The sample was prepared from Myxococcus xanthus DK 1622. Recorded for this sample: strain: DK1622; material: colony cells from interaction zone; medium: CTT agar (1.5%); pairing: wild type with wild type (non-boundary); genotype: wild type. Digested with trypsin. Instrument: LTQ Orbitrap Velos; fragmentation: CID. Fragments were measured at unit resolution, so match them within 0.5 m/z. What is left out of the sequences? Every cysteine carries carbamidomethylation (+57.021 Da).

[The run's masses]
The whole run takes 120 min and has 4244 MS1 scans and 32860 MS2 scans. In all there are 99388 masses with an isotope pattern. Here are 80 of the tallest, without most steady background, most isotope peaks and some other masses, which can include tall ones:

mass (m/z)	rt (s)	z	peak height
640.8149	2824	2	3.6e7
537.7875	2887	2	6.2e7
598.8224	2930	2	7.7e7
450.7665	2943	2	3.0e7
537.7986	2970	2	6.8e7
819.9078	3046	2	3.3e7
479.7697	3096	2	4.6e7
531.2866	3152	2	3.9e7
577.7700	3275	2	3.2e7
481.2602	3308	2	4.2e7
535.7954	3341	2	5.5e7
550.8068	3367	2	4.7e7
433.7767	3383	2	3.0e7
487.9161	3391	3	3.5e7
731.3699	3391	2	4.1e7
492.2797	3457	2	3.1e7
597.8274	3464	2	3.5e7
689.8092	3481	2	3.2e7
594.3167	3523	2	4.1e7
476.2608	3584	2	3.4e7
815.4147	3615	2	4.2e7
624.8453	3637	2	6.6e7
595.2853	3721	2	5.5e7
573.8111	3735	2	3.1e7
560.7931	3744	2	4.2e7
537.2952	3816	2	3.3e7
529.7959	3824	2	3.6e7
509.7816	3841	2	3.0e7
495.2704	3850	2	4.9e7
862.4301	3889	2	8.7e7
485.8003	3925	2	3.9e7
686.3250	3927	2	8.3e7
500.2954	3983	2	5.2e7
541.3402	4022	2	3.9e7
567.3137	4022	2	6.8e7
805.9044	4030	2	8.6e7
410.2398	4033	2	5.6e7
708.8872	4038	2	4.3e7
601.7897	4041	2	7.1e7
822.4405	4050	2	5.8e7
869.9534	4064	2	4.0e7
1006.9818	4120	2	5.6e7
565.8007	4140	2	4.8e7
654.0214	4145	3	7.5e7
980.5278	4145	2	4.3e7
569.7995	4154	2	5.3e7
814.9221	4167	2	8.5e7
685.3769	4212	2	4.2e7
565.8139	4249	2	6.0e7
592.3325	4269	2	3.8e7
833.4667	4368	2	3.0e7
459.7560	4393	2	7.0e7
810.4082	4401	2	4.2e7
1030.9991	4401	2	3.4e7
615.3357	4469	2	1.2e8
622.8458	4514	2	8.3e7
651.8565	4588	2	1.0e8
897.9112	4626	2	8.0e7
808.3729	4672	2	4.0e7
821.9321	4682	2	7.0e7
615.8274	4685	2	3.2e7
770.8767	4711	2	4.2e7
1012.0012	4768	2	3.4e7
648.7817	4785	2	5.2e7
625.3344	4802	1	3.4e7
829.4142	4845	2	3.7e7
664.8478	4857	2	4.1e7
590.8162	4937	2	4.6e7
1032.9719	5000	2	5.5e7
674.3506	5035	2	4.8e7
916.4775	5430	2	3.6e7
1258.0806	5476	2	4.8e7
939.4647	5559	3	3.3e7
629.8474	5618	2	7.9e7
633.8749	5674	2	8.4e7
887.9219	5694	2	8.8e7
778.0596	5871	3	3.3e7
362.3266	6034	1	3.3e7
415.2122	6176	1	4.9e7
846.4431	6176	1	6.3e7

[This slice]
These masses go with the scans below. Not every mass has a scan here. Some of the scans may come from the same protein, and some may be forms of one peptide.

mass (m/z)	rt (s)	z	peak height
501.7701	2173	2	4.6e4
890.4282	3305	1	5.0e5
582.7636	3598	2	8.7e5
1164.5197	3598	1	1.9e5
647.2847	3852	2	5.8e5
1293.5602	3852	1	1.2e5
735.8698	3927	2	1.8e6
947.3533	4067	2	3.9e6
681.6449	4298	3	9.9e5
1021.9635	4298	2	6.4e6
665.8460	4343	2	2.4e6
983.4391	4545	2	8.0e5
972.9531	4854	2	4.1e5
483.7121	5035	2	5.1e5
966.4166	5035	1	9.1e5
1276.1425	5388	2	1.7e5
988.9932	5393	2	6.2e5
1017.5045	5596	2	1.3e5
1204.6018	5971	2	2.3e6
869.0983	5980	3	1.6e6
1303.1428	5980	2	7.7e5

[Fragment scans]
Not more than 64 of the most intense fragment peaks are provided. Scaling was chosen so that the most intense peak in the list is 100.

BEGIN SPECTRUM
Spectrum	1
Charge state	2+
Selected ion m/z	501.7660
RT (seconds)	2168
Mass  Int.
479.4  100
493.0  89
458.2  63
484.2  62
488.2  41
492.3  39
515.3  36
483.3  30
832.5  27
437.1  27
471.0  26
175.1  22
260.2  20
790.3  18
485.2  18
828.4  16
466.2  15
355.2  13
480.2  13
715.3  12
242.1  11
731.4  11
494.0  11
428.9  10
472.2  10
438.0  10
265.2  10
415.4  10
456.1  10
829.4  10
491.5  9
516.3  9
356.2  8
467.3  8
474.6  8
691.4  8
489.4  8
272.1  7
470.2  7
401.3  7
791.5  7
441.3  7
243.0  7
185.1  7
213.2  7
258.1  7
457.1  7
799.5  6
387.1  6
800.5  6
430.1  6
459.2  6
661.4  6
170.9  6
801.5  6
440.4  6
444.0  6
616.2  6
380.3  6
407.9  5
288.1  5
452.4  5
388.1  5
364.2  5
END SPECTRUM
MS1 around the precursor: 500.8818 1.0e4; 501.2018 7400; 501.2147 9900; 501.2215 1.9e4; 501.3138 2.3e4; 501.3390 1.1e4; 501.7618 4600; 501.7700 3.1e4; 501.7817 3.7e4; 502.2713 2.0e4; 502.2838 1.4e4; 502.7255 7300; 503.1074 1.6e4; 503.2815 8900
Possible identities:
1. RDTDQVIR (90%)
From: TIGR04551 family protein (MXAN_5931, Q1CZV5)
Fragment assignments: 175.1 -> y1, 272.1 -> b2, 288.1 -> y2, 355.2 -> b3-H2O, 387.1 -> y3, 470.2 -> b4-H2O, 488.2 -> b4, 493.0 -> precursor-H2O^2, 515.3 -> y4, 516.3 -> y4 iso1, 616.2 -> b5, 715.3 -> b6, 731.4 -> y6, 828.4 -> b7

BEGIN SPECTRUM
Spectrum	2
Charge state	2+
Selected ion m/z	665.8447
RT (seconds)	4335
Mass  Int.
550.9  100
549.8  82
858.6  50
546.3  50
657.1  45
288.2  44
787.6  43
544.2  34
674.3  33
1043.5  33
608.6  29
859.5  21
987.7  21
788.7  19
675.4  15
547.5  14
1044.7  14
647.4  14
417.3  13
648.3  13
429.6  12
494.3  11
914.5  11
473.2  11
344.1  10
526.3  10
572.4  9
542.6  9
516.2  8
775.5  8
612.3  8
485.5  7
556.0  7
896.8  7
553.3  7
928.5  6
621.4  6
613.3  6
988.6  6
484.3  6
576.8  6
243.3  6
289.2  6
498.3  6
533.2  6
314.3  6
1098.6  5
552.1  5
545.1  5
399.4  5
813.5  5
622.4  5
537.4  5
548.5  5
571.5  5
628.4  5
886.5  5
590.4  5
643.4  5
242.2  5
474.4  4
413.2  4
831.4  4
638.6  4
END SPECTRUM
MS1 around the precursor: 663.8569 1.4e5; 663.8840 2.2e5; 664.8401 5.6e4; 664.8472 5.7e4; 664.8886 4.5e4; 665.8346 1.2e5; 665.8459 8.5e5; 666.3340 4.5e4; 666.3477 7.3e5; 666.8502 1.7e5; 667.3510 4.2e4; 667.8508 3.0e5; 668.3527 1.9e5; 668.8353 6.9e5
Possible identities:
1. DDLEALKEELR (99%)
From: TIGR04551 family protein (MXAN_5931, Q1CZV5)
Fragment assignments: 288.2 -> y2, 344.1 -> b3, 417.3 -> y3, 473.2 -> b4, 494.3 -> y8^2, 516.2 -> a5, 544.2 -> b5, 545.1 -> b5 iso1, 546.3 -> y4, 547.5 -> y4 iso1, 550.9 -> y9^2, 608.6 -> y10^2, 657.1 -> precursor-H2O^2, 674.3 -> y5, 675.4 -> y5 iso1, 787.6 -> y6, 788.7 -> y6 iso1, 858.6 -> y7, 859.5 -> y7 iso1, 886.5 -> a8, 914.5 -> b8, 987.7 -> y8, 988.6 -> y8 iso1, 1043.5 -> b9, 1044.7 -> b9 iso1

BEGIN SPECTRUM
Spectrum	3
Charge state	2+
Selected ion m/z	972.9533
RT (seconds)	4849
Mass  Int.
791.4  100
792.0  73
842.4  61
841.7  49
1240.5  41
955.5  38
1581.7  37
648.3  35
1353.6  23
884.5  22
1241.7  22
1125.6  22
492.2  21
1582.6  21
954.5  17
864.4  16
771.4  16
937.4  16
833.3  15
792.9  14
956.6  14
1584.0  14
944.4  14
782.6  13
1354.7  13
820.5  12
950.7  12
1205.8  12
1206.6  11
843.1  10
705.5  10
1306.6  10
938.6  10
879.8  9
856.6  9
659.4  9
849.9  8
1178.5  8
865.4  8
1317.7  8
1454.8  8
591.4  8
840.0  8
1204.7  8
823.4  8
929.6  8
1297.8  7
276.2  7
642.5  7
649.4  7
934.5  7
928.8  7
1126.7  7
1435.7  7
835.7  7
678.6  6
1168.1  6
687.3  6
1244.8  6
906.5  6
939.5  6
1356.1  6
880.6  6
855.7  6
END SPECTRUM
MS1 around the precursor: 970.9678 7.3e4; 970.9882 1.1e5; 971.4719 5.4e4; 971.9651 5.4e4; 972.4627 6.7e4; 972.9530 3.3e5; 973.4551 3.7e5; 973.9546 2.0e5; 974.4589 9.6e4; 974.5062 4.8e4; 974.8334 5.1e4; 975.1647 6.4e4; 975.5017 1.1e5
Possible identities:
1. YVTPMLDFNSEGVTDTR (99%)
From: TIGR04551 family protein (MXAN_5931, Q1CZV5)
Fragment assignments: 276.2 -> y2, 492.2 -> y4, 591.4 -> y5, 648.3 -> y6, 649.4 -> y6 iso1, 687.3 -> b6-H2O, 705.5 -> b6, 791.4 -> y14^2, 820.5 -> b7, 842.4 -> y15^2, 864.4 -> y8, 865.4 -> y8 iso1, 1125.6 -> y10, 1126.7 -> y10 iso1, 1240.5 -> y11, 1241.7 -> y11 iso1, 1353.6 -> y12, 1354.7 -> y12 iso1, 1435.7 -> b13-H2O, 1581.7 -> y14, 1582.6 -> y14 iso1

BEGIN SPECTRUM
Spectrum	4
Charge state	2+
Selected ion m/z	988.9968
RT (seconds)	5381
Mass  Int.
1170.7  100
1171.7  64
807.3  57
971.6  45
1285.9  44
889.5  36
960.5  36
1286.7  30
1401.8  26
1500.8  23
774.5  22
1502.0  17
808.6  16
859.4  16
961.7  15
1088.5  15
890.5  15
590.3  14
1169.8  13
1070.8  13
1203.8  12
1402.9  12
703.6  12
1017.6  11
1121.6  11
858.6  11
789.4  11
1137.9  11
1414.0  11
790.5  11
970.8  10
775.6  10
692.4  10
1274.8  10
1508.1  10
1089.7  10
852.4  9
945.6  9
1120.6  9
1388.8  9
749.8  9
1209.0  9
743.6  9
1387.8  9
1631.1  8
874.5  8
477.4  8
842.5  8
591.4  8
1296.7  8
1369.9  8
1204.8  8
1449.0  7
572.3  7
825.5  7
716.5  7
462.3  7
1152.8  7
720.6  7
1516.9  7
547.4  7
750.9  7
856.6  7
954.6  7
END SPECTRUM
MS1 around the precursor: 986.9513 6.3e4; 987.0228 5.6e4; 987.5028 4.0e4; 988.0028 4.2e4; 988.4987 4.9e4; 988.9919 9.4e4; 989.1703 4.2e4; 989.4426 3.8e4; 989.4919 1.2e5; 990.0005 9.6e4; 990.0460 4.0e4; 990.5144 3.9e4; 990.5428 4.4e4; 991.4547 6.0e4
Possible identities:
1. IFSESQDPLADALQDSIK (99%)
From: TIGR04551 family protein (MXAN_5931, Q1CZV5)
Fragment assignments: 462.3 -> y4, 477.4 -> b4, 547.4 -> b5-NH3, 572.3 -> y5-H2O, 590.3 -> y5, 692.4 -> b6, 703.6 -> y6, 774.5 -> y7, 775.6 -> y7 iso1, 789.4 -> b7-H2O, 807.3 -> b7, 889.5 -> y8, 890.5 -> y8 iso1, 960.5 -> y9, 961.7 -> y9 iso1, 1017.6 -> b9, 1088.5 -> b10, 1089.7 -> b10 iso1, 1170.7 -> y11, 1171.7 -> y11 iso1, 1285.9 -> y12, 1286.7 -> y12 iso1, 1369.9 -> b13-H2O, 1387.8 -> b13, 1388.8 -> b13 iso1, 1500.8 -> y14, 1502.0 -> y14 iso1

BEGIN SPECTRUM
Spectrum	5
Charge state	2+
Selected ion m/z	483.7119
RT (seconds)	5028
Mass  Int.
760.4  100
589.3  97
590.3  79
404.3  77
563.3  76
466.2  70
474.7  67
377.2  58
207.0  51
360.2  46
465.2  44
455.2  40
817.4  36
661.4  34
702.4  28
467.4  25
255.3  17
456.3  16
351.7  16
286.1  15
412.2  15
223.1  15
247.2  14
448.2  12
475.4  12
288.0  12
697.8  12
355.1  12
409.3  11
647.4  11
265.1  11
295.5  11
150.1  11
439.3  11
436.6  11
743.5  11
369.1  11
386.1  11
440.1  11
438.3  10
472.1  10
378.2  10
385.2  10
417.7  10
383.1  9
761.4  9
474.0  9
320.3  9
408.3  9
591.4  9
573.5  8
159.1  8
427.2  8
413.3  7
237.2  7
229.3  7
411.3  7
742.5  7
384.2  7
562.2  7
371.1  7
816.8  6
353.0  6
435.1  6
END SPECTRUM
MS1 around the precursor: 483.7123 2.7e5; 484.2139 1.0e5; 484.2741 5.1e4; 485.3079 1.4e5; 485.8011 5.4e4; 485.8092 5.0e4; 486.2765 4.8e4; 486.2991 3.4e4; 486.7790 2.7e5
Possible identities:
1. MGSQWGLGM (99%)
From: TIGR04551 family protein (MXAN_5931, Q1CZV5)
Fragment assignments: 150.1 -> y1, 159.1 -> immonium W, 207.0 -> y2, 320.3 -> y3, 377.2 -> y4, 378.2 -> y4 iso1, 386.1 -> b4-H2O, 404.3 -> b4, 474.7 -> precursor-H2O^2, 562.2 -> a5, 563.3 -> y5, 760.4 -> b7, 817.4 -> b8

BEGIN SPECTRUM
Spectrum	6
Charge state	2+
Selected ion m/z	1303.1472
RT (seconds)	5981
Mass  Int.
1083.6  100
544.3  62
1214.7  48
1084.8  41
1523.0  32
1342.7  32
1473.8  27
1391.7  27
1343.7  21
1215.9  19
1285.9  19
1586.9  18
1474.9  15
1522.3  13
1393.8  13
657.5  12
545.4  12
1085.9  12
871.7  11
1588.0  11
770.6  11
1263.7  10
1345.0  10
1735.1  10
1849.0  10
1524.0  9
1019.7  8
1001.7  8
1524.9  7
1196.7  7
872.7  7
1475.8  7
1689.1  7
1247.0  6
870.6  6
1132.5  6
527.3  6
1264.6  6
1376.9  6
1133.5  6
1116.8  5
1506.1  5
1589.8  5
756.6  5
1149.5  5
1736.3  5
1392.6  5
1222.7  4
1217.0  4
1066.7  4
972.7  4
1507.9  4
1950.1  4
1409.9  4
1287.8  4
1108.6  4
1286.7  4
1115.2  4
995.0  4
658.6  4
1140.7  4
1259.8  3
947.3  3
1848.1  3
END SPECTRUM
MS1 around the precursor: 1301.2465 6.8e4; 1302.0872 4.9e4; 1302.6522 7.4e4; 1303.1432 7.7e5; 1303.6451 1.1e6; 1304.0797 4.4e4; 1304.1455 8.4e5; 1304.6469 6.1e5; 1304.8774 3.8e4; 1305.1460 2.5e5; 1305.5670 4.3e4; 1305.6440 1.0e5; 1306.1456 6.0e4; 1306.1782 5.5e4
Possible identities:
1. MEVLGLDNFIMGAMPDTLLPGNTR (99%)
From: TIGR04551 family protein (MXAN_5931, Q1CZV5)
Fragment assignments: 527.3 -> y5-NH3, 544.3 -> y5, 545.4 -> y5 iso1, 657.5 -> y6, 658.6 -> y6 iso1, 770.6 -> y7, 871.7 -> y8, 1001.7 -> b9-H2O, 1019.7 -> b9, 1066.7 -> y10-NH3, 1083.6 -> y10, 1084.8 -> y10 iso1, 1132.5 -> b10, 1196.7 -> y11-H2O, 1214.7 -> y11, 1215.9 -> y11 iso1, 1263.7 -> b11, 1264.6 -> b11 iso1, 1285.9 -> y12, 1342.7 -> y13, 1343.7 -> y13 iso1, 1391.7 -> b13, 1392.6 -> b13 iso1, 1473.8 -> y14, 1474.9 -> y14 iso1, 1523.0 -> b14, 1524.0 -> b14 iso1, 1586.9 -> y15, 1588.0 -> y15 iso1, 1735.1 -> b16, 1848.1 -> y17

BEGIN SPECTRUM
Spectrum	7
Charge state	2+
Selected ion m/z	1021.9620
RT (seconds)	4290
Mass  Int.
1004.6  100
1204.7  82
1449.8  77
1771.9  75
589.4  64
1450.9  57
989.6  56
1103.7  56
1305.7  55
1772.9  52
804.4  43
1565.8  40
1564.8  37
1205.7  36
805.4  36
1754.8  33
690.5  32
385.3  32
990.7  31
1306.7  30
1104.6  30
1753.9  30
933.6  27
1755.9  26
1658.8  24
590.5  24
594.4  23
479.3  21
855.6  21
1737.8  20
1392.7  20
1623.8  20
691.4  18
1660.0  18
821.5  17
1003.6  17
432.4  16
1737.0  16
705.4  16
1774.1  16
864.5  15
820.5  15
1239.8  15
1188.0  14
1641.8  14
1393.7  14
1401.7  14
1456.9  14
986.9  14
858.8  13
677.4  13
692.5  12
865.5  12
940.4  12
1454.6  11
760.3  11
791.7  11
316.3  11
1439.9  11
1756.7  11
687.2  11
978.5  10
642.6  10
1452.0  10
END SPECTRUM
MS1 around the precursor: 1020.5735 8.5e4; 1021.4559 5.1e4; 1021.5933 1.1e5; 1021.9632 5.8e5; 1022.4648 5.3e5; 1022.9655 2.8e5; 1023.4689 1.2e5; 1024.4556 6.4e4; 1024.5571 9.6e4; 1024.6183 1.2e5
Possible identities:
1. WEYDGSTTNGQNTGFIPR (99%)
From: TIGR04551 family protein (MXAN_5931, Q1CZV5)
Fragment assignments: 316.3 -> b2, 385.3 -> y3, 479.3 -> b3, 589.4 -> y5, 590.5 -> y5 iso1, 594.4 -> b4, 690.5 -> y6, 691.4 -> y6 iso1, 804.4 -> y7, 821.5 -> b7-H2O, 855.6 -> y16-H2O^2, 864.5 -> y16^2, 940.4 -> b8, 989.6 -> y9, 990.7 -> y9 iso1, 1103.7 -> y10, 1104.6 -> y10 iso1, 1204.7 -> y11, 1205.7 -> y11 iso1, 1305.7 -> y12, 1306.7 -> y12 iso1, 1392.7 -> y13, 1393.7 -> y13 iso1, 1449.8 -> y14, 1450.9 -> y14 iso1, 1454.6 -> b13, 1564.8 -> y15, 1565.8 -> y15 iso1, 1641.8 -> b15-NH3, 1658.8 -> b15, 1753.9 -> b16-H2O, 1754.8 -> b16-H2O iso1, 1771.9 -> b16, 1772.9 -> b16 iso1

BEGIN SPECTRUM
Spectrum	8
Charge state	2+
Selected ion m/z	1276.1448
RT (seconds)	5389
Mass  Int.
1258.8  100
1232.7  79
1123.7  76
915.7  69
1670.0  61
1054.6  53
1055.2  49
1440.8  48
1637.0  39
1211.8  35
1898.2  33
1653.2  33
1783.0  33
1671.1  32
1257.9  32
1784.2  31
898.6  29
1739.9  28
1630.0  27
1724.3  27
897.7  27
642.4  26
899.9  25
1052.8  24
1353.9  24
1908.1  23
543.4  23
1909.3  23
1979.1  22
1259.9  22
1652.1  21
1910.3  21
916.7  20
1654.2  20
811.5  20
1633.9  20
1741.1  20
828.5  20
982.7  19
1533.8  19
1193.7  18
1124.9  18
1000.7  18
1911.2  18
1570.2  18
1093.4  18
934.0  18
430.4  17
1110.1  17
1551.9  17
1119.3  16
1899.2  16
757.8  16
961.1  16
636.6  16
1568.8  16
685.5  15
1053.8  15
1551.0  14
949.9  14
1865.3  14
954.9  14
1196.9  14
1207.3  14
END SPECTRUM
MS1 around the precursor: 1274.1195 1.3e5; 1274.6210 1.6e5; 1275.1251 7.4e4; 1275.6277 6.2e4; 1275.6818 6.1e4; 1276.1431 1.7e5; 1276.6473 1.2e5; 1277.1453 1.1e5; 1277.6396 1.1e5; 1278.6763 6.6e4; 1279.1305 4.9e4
Possible identities:
1. GTVGEPIDLTQSDDAHSWVIAIAR (99%)
From: TIGR04551 family protein (MXAN_5931, Q1CZV5)
Fragment assignments: 430.4 -> y4, 543.4 -> y5, 636.6 -> b7-H2O, 642.4 -> y6, 828.5 -> y7, 897.7 -> y8-H2O, 898.6 -> y8-NH3, 915.7 -> y8, 916.7 -> y8 iso1, 949.9 -> y17^2, 1052.8 -> y9, 1053.8 -> y9 iso1, 1054.6 -> y19^2, 1119.3 -> y20^2, 1123.7 -> y10, 1124.9 -> y10 iso1, 1353.9 -> y12, 1440.8 -> y13, 1551.0 -> y14-H2O, 1551.9 -> y14-NH3, 1568.8 -> y14, 1637.0 -> b16, 1670.0 -> y15, 1671.1 -> y15 iso1, 1783.0 -> y16, 1898.2 -> y17, 1899.2 -> y17 iso1

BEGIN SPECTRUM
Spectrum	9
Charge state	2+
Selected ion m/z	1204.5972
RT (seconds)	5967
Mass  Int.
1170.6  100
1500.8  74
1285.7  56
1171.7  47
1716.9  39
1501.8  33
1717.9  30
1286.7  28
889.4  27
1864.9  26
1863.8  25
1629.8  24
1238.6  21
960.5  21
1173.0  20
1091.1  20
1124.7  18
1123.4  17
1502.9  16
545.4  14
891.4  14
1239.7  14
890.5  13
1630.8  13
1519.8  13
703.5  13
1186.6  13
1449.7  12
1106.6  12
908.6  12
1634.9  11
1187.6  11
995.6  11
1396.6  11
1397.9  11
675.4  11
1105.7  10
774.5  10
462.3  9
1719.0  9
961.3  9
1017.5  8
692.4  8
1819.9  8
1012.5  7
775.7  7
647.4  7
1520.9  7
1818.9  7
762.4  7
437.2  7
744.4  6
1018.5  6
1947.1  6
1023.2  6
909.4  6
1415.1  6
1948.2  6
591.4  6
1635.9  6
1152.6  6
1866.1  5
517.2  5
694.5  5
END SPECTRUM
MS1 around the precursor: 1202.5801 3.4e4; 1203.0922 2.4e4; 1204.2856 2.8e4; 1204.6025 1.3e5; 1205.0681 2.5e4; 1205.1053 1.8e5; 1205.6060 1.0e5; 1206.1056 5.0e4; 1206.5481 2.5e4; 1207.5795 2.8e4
Possible identities:
1. NIFGIFSESQDPLADALQDSIK (50%)
2. NLFGIFSESQDPLADALQDSIK (50%)
Mass alone cannot separate the I and L versions.
From: TIGR04551 family protein (MXAN_5931, Q1CZV5)
Fragment assignments (best match): 462.3 -> y4, 517.2 -> a5, 545.4 -> b5, 675.4 -> b6-NH3, 692.4 -> b6, 703.5 -> y6, 762.4 -> b7-NH3, 774.5 -> y7, 889.4 -> y8, 891.4 -> b8-NH3, 908.6 -> b8, 909.4 -> b8 iso1, 960.5 -> y9, 961.3 -> y9 iso1, 995.6 -> b9, 1017.5 -> y19^2, 1091.1 -> y20^2, 1105.7 -> b10-H2O, 1106.6 -> b10-NH3, 1123.4 -> b10, 1152.6 -> y11-H2O, 1170.6 -> y11, 1171.7 -> y11 iso1, 1238.6 -> b11, 1239.7 -> b11 iso1, 1285.7 -> y12, 1286.7 -> y12 iso1, 1500.8 -> y14, 1501.8 -> y14 iso1, 1519.8 -> b14, 1520.9 -> b14 iso1, 1629.8 -> y15, 1630.8 -> y15 iso1, 1634.9 -> b15, 1635.9 -> b15 iso1, 1716.9 -> y16, 1717.9 -> y16 iso1, 1818.9 -> b17, 1819.9 -> b17 iso1, 1863.8 -> y17, 1864.9 -> y17 iso1, 1947.1 -> b18, 1948.2 -> b18 iso1

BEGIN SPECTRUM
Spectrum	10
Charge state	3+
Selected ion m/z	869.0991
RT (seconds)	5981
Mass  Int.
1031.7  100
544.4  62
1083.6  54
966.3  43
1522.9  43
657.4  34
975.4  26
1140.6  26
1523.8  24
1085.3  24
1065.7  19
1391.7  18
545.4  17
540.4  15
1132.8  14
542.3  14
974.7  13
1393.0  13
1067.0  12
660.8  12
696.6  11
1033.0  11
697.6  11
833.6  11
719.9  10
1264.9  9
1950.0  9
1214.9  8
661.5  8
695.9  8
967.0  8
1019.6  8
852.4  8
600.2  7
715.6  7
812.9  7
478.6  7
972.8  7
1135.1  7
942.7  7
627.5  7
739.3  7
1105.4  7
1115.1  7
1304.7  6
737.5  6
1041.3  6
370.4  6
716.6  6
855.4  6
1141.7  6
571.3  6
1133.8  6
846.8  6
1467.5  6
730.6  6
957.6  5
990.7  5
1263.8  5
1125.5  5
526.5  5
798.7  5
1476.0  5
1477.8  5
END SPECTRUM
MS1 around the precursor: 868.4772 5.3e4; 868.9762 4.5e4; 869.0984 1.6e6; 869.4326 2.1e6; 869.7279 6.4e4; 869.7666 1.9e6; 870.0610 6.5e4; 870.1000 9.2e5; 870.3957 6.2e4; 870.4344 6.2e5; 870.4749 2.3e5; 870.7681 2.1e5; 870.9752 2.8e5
Same neutral mass as scan 6, at another charge and at about the same time. Recurring here: that scan's b9, b10, b11, b13, b14, y5, y6 and y10.
Possible identities:
1. MEVLGLDNFIMGAMPDTLLPGNTR (90%)
From: TIGR04551 family protein (MXAN_5931, Q1CZV5)
Fragment assignments: 526.5 -> y5-H2O, 542.3 -> y10^2, 544.4 -> y5, 545.4 -> y5 iso1, 657.4 -> y6, 660.8 -> b12^2, 696.6 -> b13^2, 737.5 -> y14^2, 855.4 -> b8-NH3, 966.3 -> b18-H2O^2, 975.4 -> b18^2, 1019.6 -> b9, 1031.7 -> b19^2, 1065.7 -> y10-H2O, 1067.0 -> y20^2, 1083.6 -> y10, 1132.8 -> b10, 1133.8 -> b10 iso1, 1263.8 -> b11, 1391.7 -> b13, 1522.9 -> b14, 1523.8 -> b14 iso1

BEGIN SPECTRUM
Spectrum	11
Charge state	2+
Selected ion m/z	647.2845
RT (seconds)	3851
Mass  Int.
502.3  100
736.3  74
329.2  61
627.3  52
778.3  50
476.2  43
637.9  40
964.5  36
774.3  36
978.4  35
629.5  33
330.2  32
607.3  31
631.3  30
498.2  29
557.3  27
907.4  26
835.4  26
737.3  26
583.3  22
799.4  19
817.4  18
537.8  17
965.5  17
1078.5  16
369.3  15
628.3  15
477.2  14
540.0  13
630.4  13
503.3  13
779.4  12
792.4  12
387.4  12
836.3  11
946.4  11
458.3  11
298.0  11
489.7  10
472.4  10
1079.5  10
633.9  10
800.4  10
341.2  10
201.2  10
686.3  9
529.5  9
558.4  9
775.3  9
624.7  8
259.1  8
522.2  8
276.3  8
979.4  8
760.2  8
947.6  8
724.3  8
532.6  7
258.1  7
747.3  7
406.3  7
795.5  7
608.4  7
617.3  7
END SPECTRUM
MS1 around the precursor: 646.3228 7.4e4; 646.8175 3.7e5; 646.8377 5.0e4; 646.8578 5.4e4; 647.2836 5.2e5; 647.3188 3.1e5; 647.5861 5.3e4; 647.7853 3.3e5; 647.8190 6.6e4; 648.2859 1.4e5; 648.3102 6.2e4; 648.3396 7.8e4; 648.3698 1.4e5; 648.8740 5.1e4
Possible identities:
1. EWAEEFPEEK (99%)
From: TIGR04551 family protein (MXAN_5931, Q1CZV5)
Fragment assignments: 258.1 -> y2-H2O, 259.1 -> y2-NH3, 276.3 -> y2, 298.0 -> b2-H2O, 489.7 -> y8^2, 498.2 -> b4-H2O, 502.3 -> y4, 503.3 -> y4 iso1, 617.3 -> a5, 627.3 -> b5-H2O, 628.3 -> b5-H2O iso1, 631.3 -> y5-H2O, 637.9 -> precursor-H2O^2, 760.2 -> y6-H2O, 774.3 -> b6-H2O, 775.3 -> b6-H2O iso1, 778.3 -> y6, 779.4 -> y6 iso1, 792.4 -> b6, 907.4 -> y7, 978.4 -> y8, 979.4 -> y8 iso1

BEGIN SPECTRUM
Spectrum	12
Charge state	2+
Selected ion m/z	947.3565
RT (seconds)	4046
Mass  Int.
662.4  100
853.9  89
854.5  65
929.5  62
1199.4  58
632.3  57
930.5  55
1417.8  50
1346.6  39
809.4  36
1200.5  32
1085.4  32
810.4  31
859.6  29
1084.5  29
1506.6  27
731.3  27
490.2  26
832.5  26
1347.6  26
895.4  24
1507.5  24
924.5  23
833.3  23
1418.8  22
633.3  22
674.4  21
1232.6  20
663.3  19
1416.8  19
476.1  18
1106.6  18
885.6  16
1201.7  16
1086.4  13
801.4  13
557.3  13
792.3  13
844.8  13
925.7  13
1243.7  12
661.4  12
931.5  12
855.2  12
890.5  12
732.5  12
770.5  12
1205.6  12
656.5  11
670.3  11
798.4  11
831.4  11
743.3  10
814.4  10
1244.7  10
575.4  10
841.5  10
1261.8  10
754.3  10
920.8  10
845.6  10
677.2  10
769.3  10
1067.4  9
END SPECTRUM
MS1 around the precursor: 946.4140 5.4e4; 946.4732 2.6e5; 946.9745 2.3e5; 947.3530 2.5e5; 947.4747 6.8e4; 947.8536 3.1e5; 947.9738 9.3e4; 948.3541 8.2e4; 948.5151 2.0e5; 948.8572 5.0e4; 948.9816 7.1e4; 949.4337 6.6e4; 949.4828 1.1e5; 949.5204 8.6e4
Possible identities:
1. NDGTCFDCDFGDTVDR (99%)
From: TIGR04551 family protein (MXAN_5931, Q1CZV5)
Fragment assignments: 490.2 -> y4, 662.4 -> y6, 663.3 -> y6 iso1, 677.2 -> b6-H2O, 792.3 -> b7-H2O, 809.4 -> y7, 890.5 -> y15^2, 924.5 -> y8, 925.7 -> y8 iso1, 1067.4 -> b9-H2O, 1084.5 -> y9, 1085.4 -> b9, 1086.4 -> b9 iso1, 1199.4 -> y10, 1200.5 -> y10 iso1, 1346.6 -> y11, 1347.6 -> y11 iso1, 1506.6 -> y12, 1507.5 -> y12 iso1

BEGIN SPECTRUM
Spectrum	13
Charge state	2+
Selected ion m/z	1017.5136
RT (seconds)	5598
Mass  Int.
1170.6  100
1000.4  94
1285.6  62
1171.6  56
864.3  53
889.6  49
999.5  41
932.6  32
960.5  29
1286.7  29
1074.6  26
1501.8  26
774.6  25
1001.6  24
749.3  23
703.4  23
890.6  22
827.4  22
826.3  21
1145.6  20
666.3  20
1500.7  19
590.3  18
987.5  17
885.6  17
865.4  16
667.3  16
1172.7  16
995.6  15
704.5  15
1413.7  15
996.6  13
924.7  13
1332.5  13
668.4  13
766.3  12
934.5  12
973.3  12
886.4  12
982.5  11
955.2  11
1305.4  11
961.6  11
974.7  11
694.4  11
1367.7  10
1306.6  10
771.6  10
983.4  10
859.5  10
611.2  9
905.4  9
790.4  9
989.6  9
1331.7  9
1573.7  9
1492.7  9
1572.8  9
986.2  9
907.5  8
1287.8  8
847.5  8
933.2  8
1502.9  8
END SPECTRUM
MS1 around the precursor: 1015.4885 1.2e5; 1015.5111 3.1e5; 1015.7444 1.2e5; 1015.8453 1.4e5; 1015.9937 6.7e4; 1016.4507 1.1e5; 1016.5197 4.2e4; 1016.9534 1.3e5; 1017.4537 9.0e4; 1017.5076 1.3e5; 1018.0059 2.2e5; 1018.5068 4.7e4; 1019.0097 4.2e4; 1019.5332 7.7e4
Against scan 4, this peptide measures about 57.03 Da heavier. The peaks in common include that scan's y5, y6, y8, y9, y11, y12 and y14. Moved by the same mass: that scan's b6 to 749.3 (b7 here), b7 to 864.3 (b8 here), b9 to 1074.6 (b10 here), b10 to 1145.6 (b11 here).
Possible identities:
1. GIFSESQDPLADALQDSIK (99%)
From: TIGR04551 family protein (MXAN_5931, Q1CZV5)
Fragment assignments: 590.3 -> y5, 703.4 -> y6, 749.3 -> b7, 864.3 -> b8, 865.4 -> b8 iso1, 889.6 -> y8, 890.6 -> y8 iso1, 932.6 -> y17^2, 960.5 -> y9, 961.6 -> y9 iso1, 1074.6 -> b10, 1145.6 -> b11, 1170.6 -> y11, 1171.6 -> y11 iso1, 1285.6 -> y12, 1286.7 -> y12 iso1, 1331.7 -> b13, 1413.7 -> y13, 1500.7 -> y14, 1572.8 -> b15, 1573.7 -> b15 iso1

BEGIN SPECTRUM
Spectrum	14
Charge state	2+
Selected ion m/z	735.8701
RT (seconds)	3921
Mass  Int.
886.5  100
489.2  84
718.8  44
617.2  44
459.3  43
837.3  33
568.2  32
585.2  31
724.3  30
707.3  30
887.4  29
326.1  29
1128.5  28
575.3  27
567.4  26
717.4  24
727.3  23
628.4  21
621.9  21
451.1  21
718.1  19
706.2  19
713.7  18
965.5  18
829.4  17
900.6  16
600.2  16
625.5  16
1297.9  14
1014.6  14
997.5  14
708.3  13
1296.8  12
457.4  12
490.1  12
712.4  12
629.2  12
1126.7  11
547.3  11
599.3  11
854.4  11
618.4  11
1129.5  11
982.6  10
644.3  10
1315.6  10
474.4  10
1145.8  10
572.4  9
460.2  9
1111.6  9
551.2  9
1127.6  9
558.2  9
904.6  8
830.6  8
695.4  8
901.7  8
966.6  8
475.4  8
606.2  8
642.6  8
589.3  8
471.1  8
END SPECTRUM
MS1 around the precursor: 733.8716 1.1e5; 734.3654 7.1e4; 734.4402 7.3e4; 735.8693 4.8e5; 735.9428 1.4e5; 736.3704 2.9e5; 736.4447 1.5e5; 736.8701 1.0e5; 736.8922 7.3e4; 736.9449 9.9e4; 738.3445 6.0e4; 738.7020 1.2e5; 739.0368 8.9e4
Possible identities:
1. LDNNQGVLQYGLH (99%)
From: TIGR04551 family protein (MXAN_5931, Q1CZV5)
Fragment assignments: 326.1 -> y3 or b3-NH3, 471.1 -> y4-H2O, 489.2 -> y4, 490.1 -> y4 iso1, 568.2 -> b5-NH3, 585.2 -> b5, 599.3 -> y5-H2O, 600.2 -> y5-NH3, 617.2 -> y5, 618.4 -> y5 iso1, 621.9 -> y11^2, 724.3 -> b7-NH3, 829.4 -> y7, 830.6 -> y7 iso1, 854.4 -> b8, 886.5 -> y8, 887.4 -> y8 iso1, 965.5 -> b9-NH3, 966.6 -> b9-NH3 iso1, 982.6 -> b9, 997.5 -> y9-NH3, 1014.6 -> y9, 1128.5 -> y10, 1129.5 -> y10 iso1, 1315.6 -> b12

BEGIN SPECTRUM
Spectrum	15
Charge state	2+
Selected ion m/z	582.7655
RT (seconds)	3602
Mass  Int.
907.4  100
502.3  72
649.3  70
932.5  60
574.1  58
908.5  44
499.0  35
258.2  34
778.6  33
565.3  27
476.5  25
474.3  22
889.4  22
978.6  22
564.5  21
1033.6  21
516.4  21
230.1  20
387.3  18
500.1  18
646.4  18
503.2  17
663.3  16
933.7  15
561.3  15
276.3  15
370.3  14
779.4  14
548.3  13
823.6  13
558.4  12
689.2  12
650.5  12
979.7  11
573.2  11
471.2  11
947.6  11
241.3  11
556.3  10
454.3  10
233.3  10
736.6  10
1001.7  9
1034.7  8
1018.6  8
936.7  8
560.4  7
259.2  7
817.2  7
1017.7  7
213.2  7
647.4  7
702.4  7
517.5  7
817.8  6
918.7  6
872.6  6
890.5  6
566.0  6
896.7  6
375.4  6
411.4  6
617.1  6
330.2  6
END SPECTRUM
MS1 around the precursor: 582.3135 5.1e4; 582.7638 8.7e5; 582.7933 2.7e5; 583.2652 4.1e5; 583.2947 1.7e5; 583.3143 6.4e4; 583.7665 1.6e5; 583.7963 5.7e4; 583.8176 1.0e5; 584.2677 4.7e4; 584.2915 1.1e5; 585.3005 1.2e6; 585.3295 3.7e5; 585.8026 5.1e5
Against scan 11, the neutral mass is about 129.04 Da lighter. Shared peaks include that scan's y2, y4, y6, y7 and y8. Moved by the same mass: scan 11's b6 to 663.3 (b5 here).
Possible identities:
1. WAEEFPEEK (99%)
From: TIGR04551 family protein (MXAN_5931, Q1CZV5)
Fragment assignments: 230.1 -> a2, 258.2 -> b2, 276.3 -> y2, 387.3 -> b3 or y3-H2O, 454.3 -> y7^2, 502.3 -> y4, 503.2 -> y4 iso1, 516.4 -> b4, 517.5 -> b4 iso1, 574.1 -> precursor-H2O^2, 649.3 -> y5, 650.5 -> y5 iso1, 663.3 -> b5, 778.6 -> y6, 779.4 -> y6 iso1, 889.4 -> b7, 907.4 -> y7, 908.5 -> y7 iso1, 978.6 -> y8, 979.7 -> y8 iso1, 1018.6 -> b8

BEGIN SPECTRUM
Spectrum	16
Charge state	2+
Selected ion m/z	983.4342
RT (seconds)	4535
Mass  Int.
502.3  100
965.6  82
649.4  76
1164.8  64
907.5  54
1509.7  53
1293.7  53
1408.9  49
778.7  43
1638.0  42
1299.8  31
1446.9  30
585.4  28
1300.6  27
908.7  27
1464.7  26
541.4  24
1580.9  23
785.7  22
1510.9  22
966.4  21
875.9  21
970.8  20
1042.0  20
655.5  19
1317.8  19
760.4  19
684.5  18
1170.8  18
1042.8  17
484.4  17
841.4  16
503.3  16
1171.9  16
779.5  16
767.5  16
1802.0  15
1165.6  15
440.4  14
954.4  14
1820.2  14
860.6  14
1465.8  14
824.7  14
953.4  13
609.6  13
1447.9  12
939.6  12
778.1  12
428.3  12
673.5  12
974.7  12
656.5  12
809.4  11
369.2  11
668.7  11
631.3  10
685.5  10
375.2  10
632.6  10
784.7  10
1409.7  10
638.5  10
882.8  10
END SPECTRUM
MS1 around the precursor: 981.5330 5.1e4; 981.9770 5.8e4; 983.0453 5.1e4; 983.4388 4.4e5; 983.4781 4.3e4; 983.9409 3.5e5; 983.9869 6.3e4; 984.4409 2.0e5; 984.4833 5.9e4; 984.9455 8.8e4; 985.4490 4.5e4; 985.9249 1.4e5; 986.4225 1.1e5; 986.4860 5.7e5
Against scan 11, this peptide measures about 672.30 Da heavier. Shared peaks include that scan's y4, y6 and y7. Moved by the same mass: scan 11's b6 to 1464.7 (b13 here).
Possible identities:
1. QSIGATDEWAEEFPEEK (99%)
From: TIGR04551 family protein (MXAN_5931, Q1CZV5)
Fragment assignments: 369.2 -> b4-NH3, 440.4 -> b5-NH3, 484.4 -> y4-H2O, 502.3 -> y4, 503.3 -> y4 iso1, 541.4 -> b6-NH3, 631.3 -> y5-H2O, 649.4 -> y5, 655.5 -> b7-H2O, 673.5 -> b7, 760.4 -> y6-H2O, 778.7 -> y6, 779.5 -> y6 iso1, 907.5 -> y7, 974.7 -> precursor-H2O^2, 1164.8 -> y9, 1165.6 -> y9 iso1, 1293.7 -> y10, 1299.8 -> b12-H2O, 1317.8 -> b12, 1408.9 -> y11, 1409.7 -> y11 iso1, 1464.7 -> b13, 1465.8 -> b13 iso1, 1509.7 -> y12, 1510.9 -> y12 iso1, 1580.9 -> y13, 1638.0 -> y14

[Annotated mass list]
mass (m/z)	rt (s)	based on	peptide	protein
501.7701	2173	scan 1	RDTDQVIR	TIGR04551 family protein (Q1CZV5)
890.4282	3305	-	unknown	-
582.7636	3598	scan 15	WAEEFPEEK	TIGR04551 family protein (Q1CZV5)
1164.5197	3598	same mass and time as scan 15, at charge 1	WAEEFPEEK	TIGR04551 family protein (Q1CZV5)
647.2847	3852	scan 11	EWAEEFPEEK	TIGR04551 family protein (Q1CZV5)
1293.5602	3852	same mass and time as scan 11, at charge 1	EWAEEFPEEK	TIGR04551 family protein (Q1CZV5)
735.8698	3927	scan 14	LDNNQGVLQYGLH	TIGR04551 family protein (Q1CZV5)
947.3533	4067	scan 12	NDGTCFDCDFGDTVDR	TIGR04551 family protein (Q1CZV5)
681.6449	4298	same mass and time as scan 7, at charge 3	WEYDGSTTNGQNTGFIPR	TIGR04551 family protein (Q1CZV5)
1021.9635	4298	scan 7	WEYDGSTTNGQNTGFIPR	TIGR04551 family protein (Q1CZV5)
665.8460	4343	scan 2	DDLEALKEELR	TIGR04551 family protein (Q1CZV5)
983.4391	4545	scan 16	QSIGATDEWAEEFPEEK	TIGR04551 family protein (Q1CZV5)
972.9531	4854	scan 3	YVTPMLDFNSEGVTDTR	TIGR04551 family protein (Q1CZV5)
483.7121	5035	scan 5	MGSQWGLGM	TIGR04551 family protein (Q1CZV5)
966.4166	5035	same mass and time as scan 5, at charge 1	MGSQWGLGM	TIGR04551 family protein (Q1CZV5)
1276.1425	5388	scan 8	GTVGEPIDLTQSDDAHSWVIAIAR	TIGR04551 family protein (Q1CZV5)
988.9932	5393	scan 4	IFSESQDPLADALQDSIK	TIGR04551 family protein (Q1CZV5)
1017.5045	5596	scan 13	GIFSESQDPLADALQDSIK	TIGR04551 family protein (Q1CZV5)
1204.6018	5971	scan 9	NIFGIFSESQDPLADALQDSIK (I or L uncertain)	TIGR04551 family protein (Q1CZV5)
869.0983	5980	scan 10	MEVLGLDNFIMGAMPDTLLPGNTR	TIGR04551 family protein (Q1CZV5)
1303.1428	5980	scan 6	MEVLGLDNFIMGAMPDTLLPGNTR	TIGR04551 family protein (Q1CZV5)

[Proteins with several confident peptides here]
- Scans 1, 2, 3, 4, 5, 6, 7, 8, 9, 10, 11, 12, 13, 14, 15 and 16: 15 peptides of TIGR04551 family protein (MXAN_5931, Q1CZV5). These scans cover residues 130-140, 150-166, 234-279, 299-307, 310-325, 337-385, 388-400 and 408-425 of its 671 residues.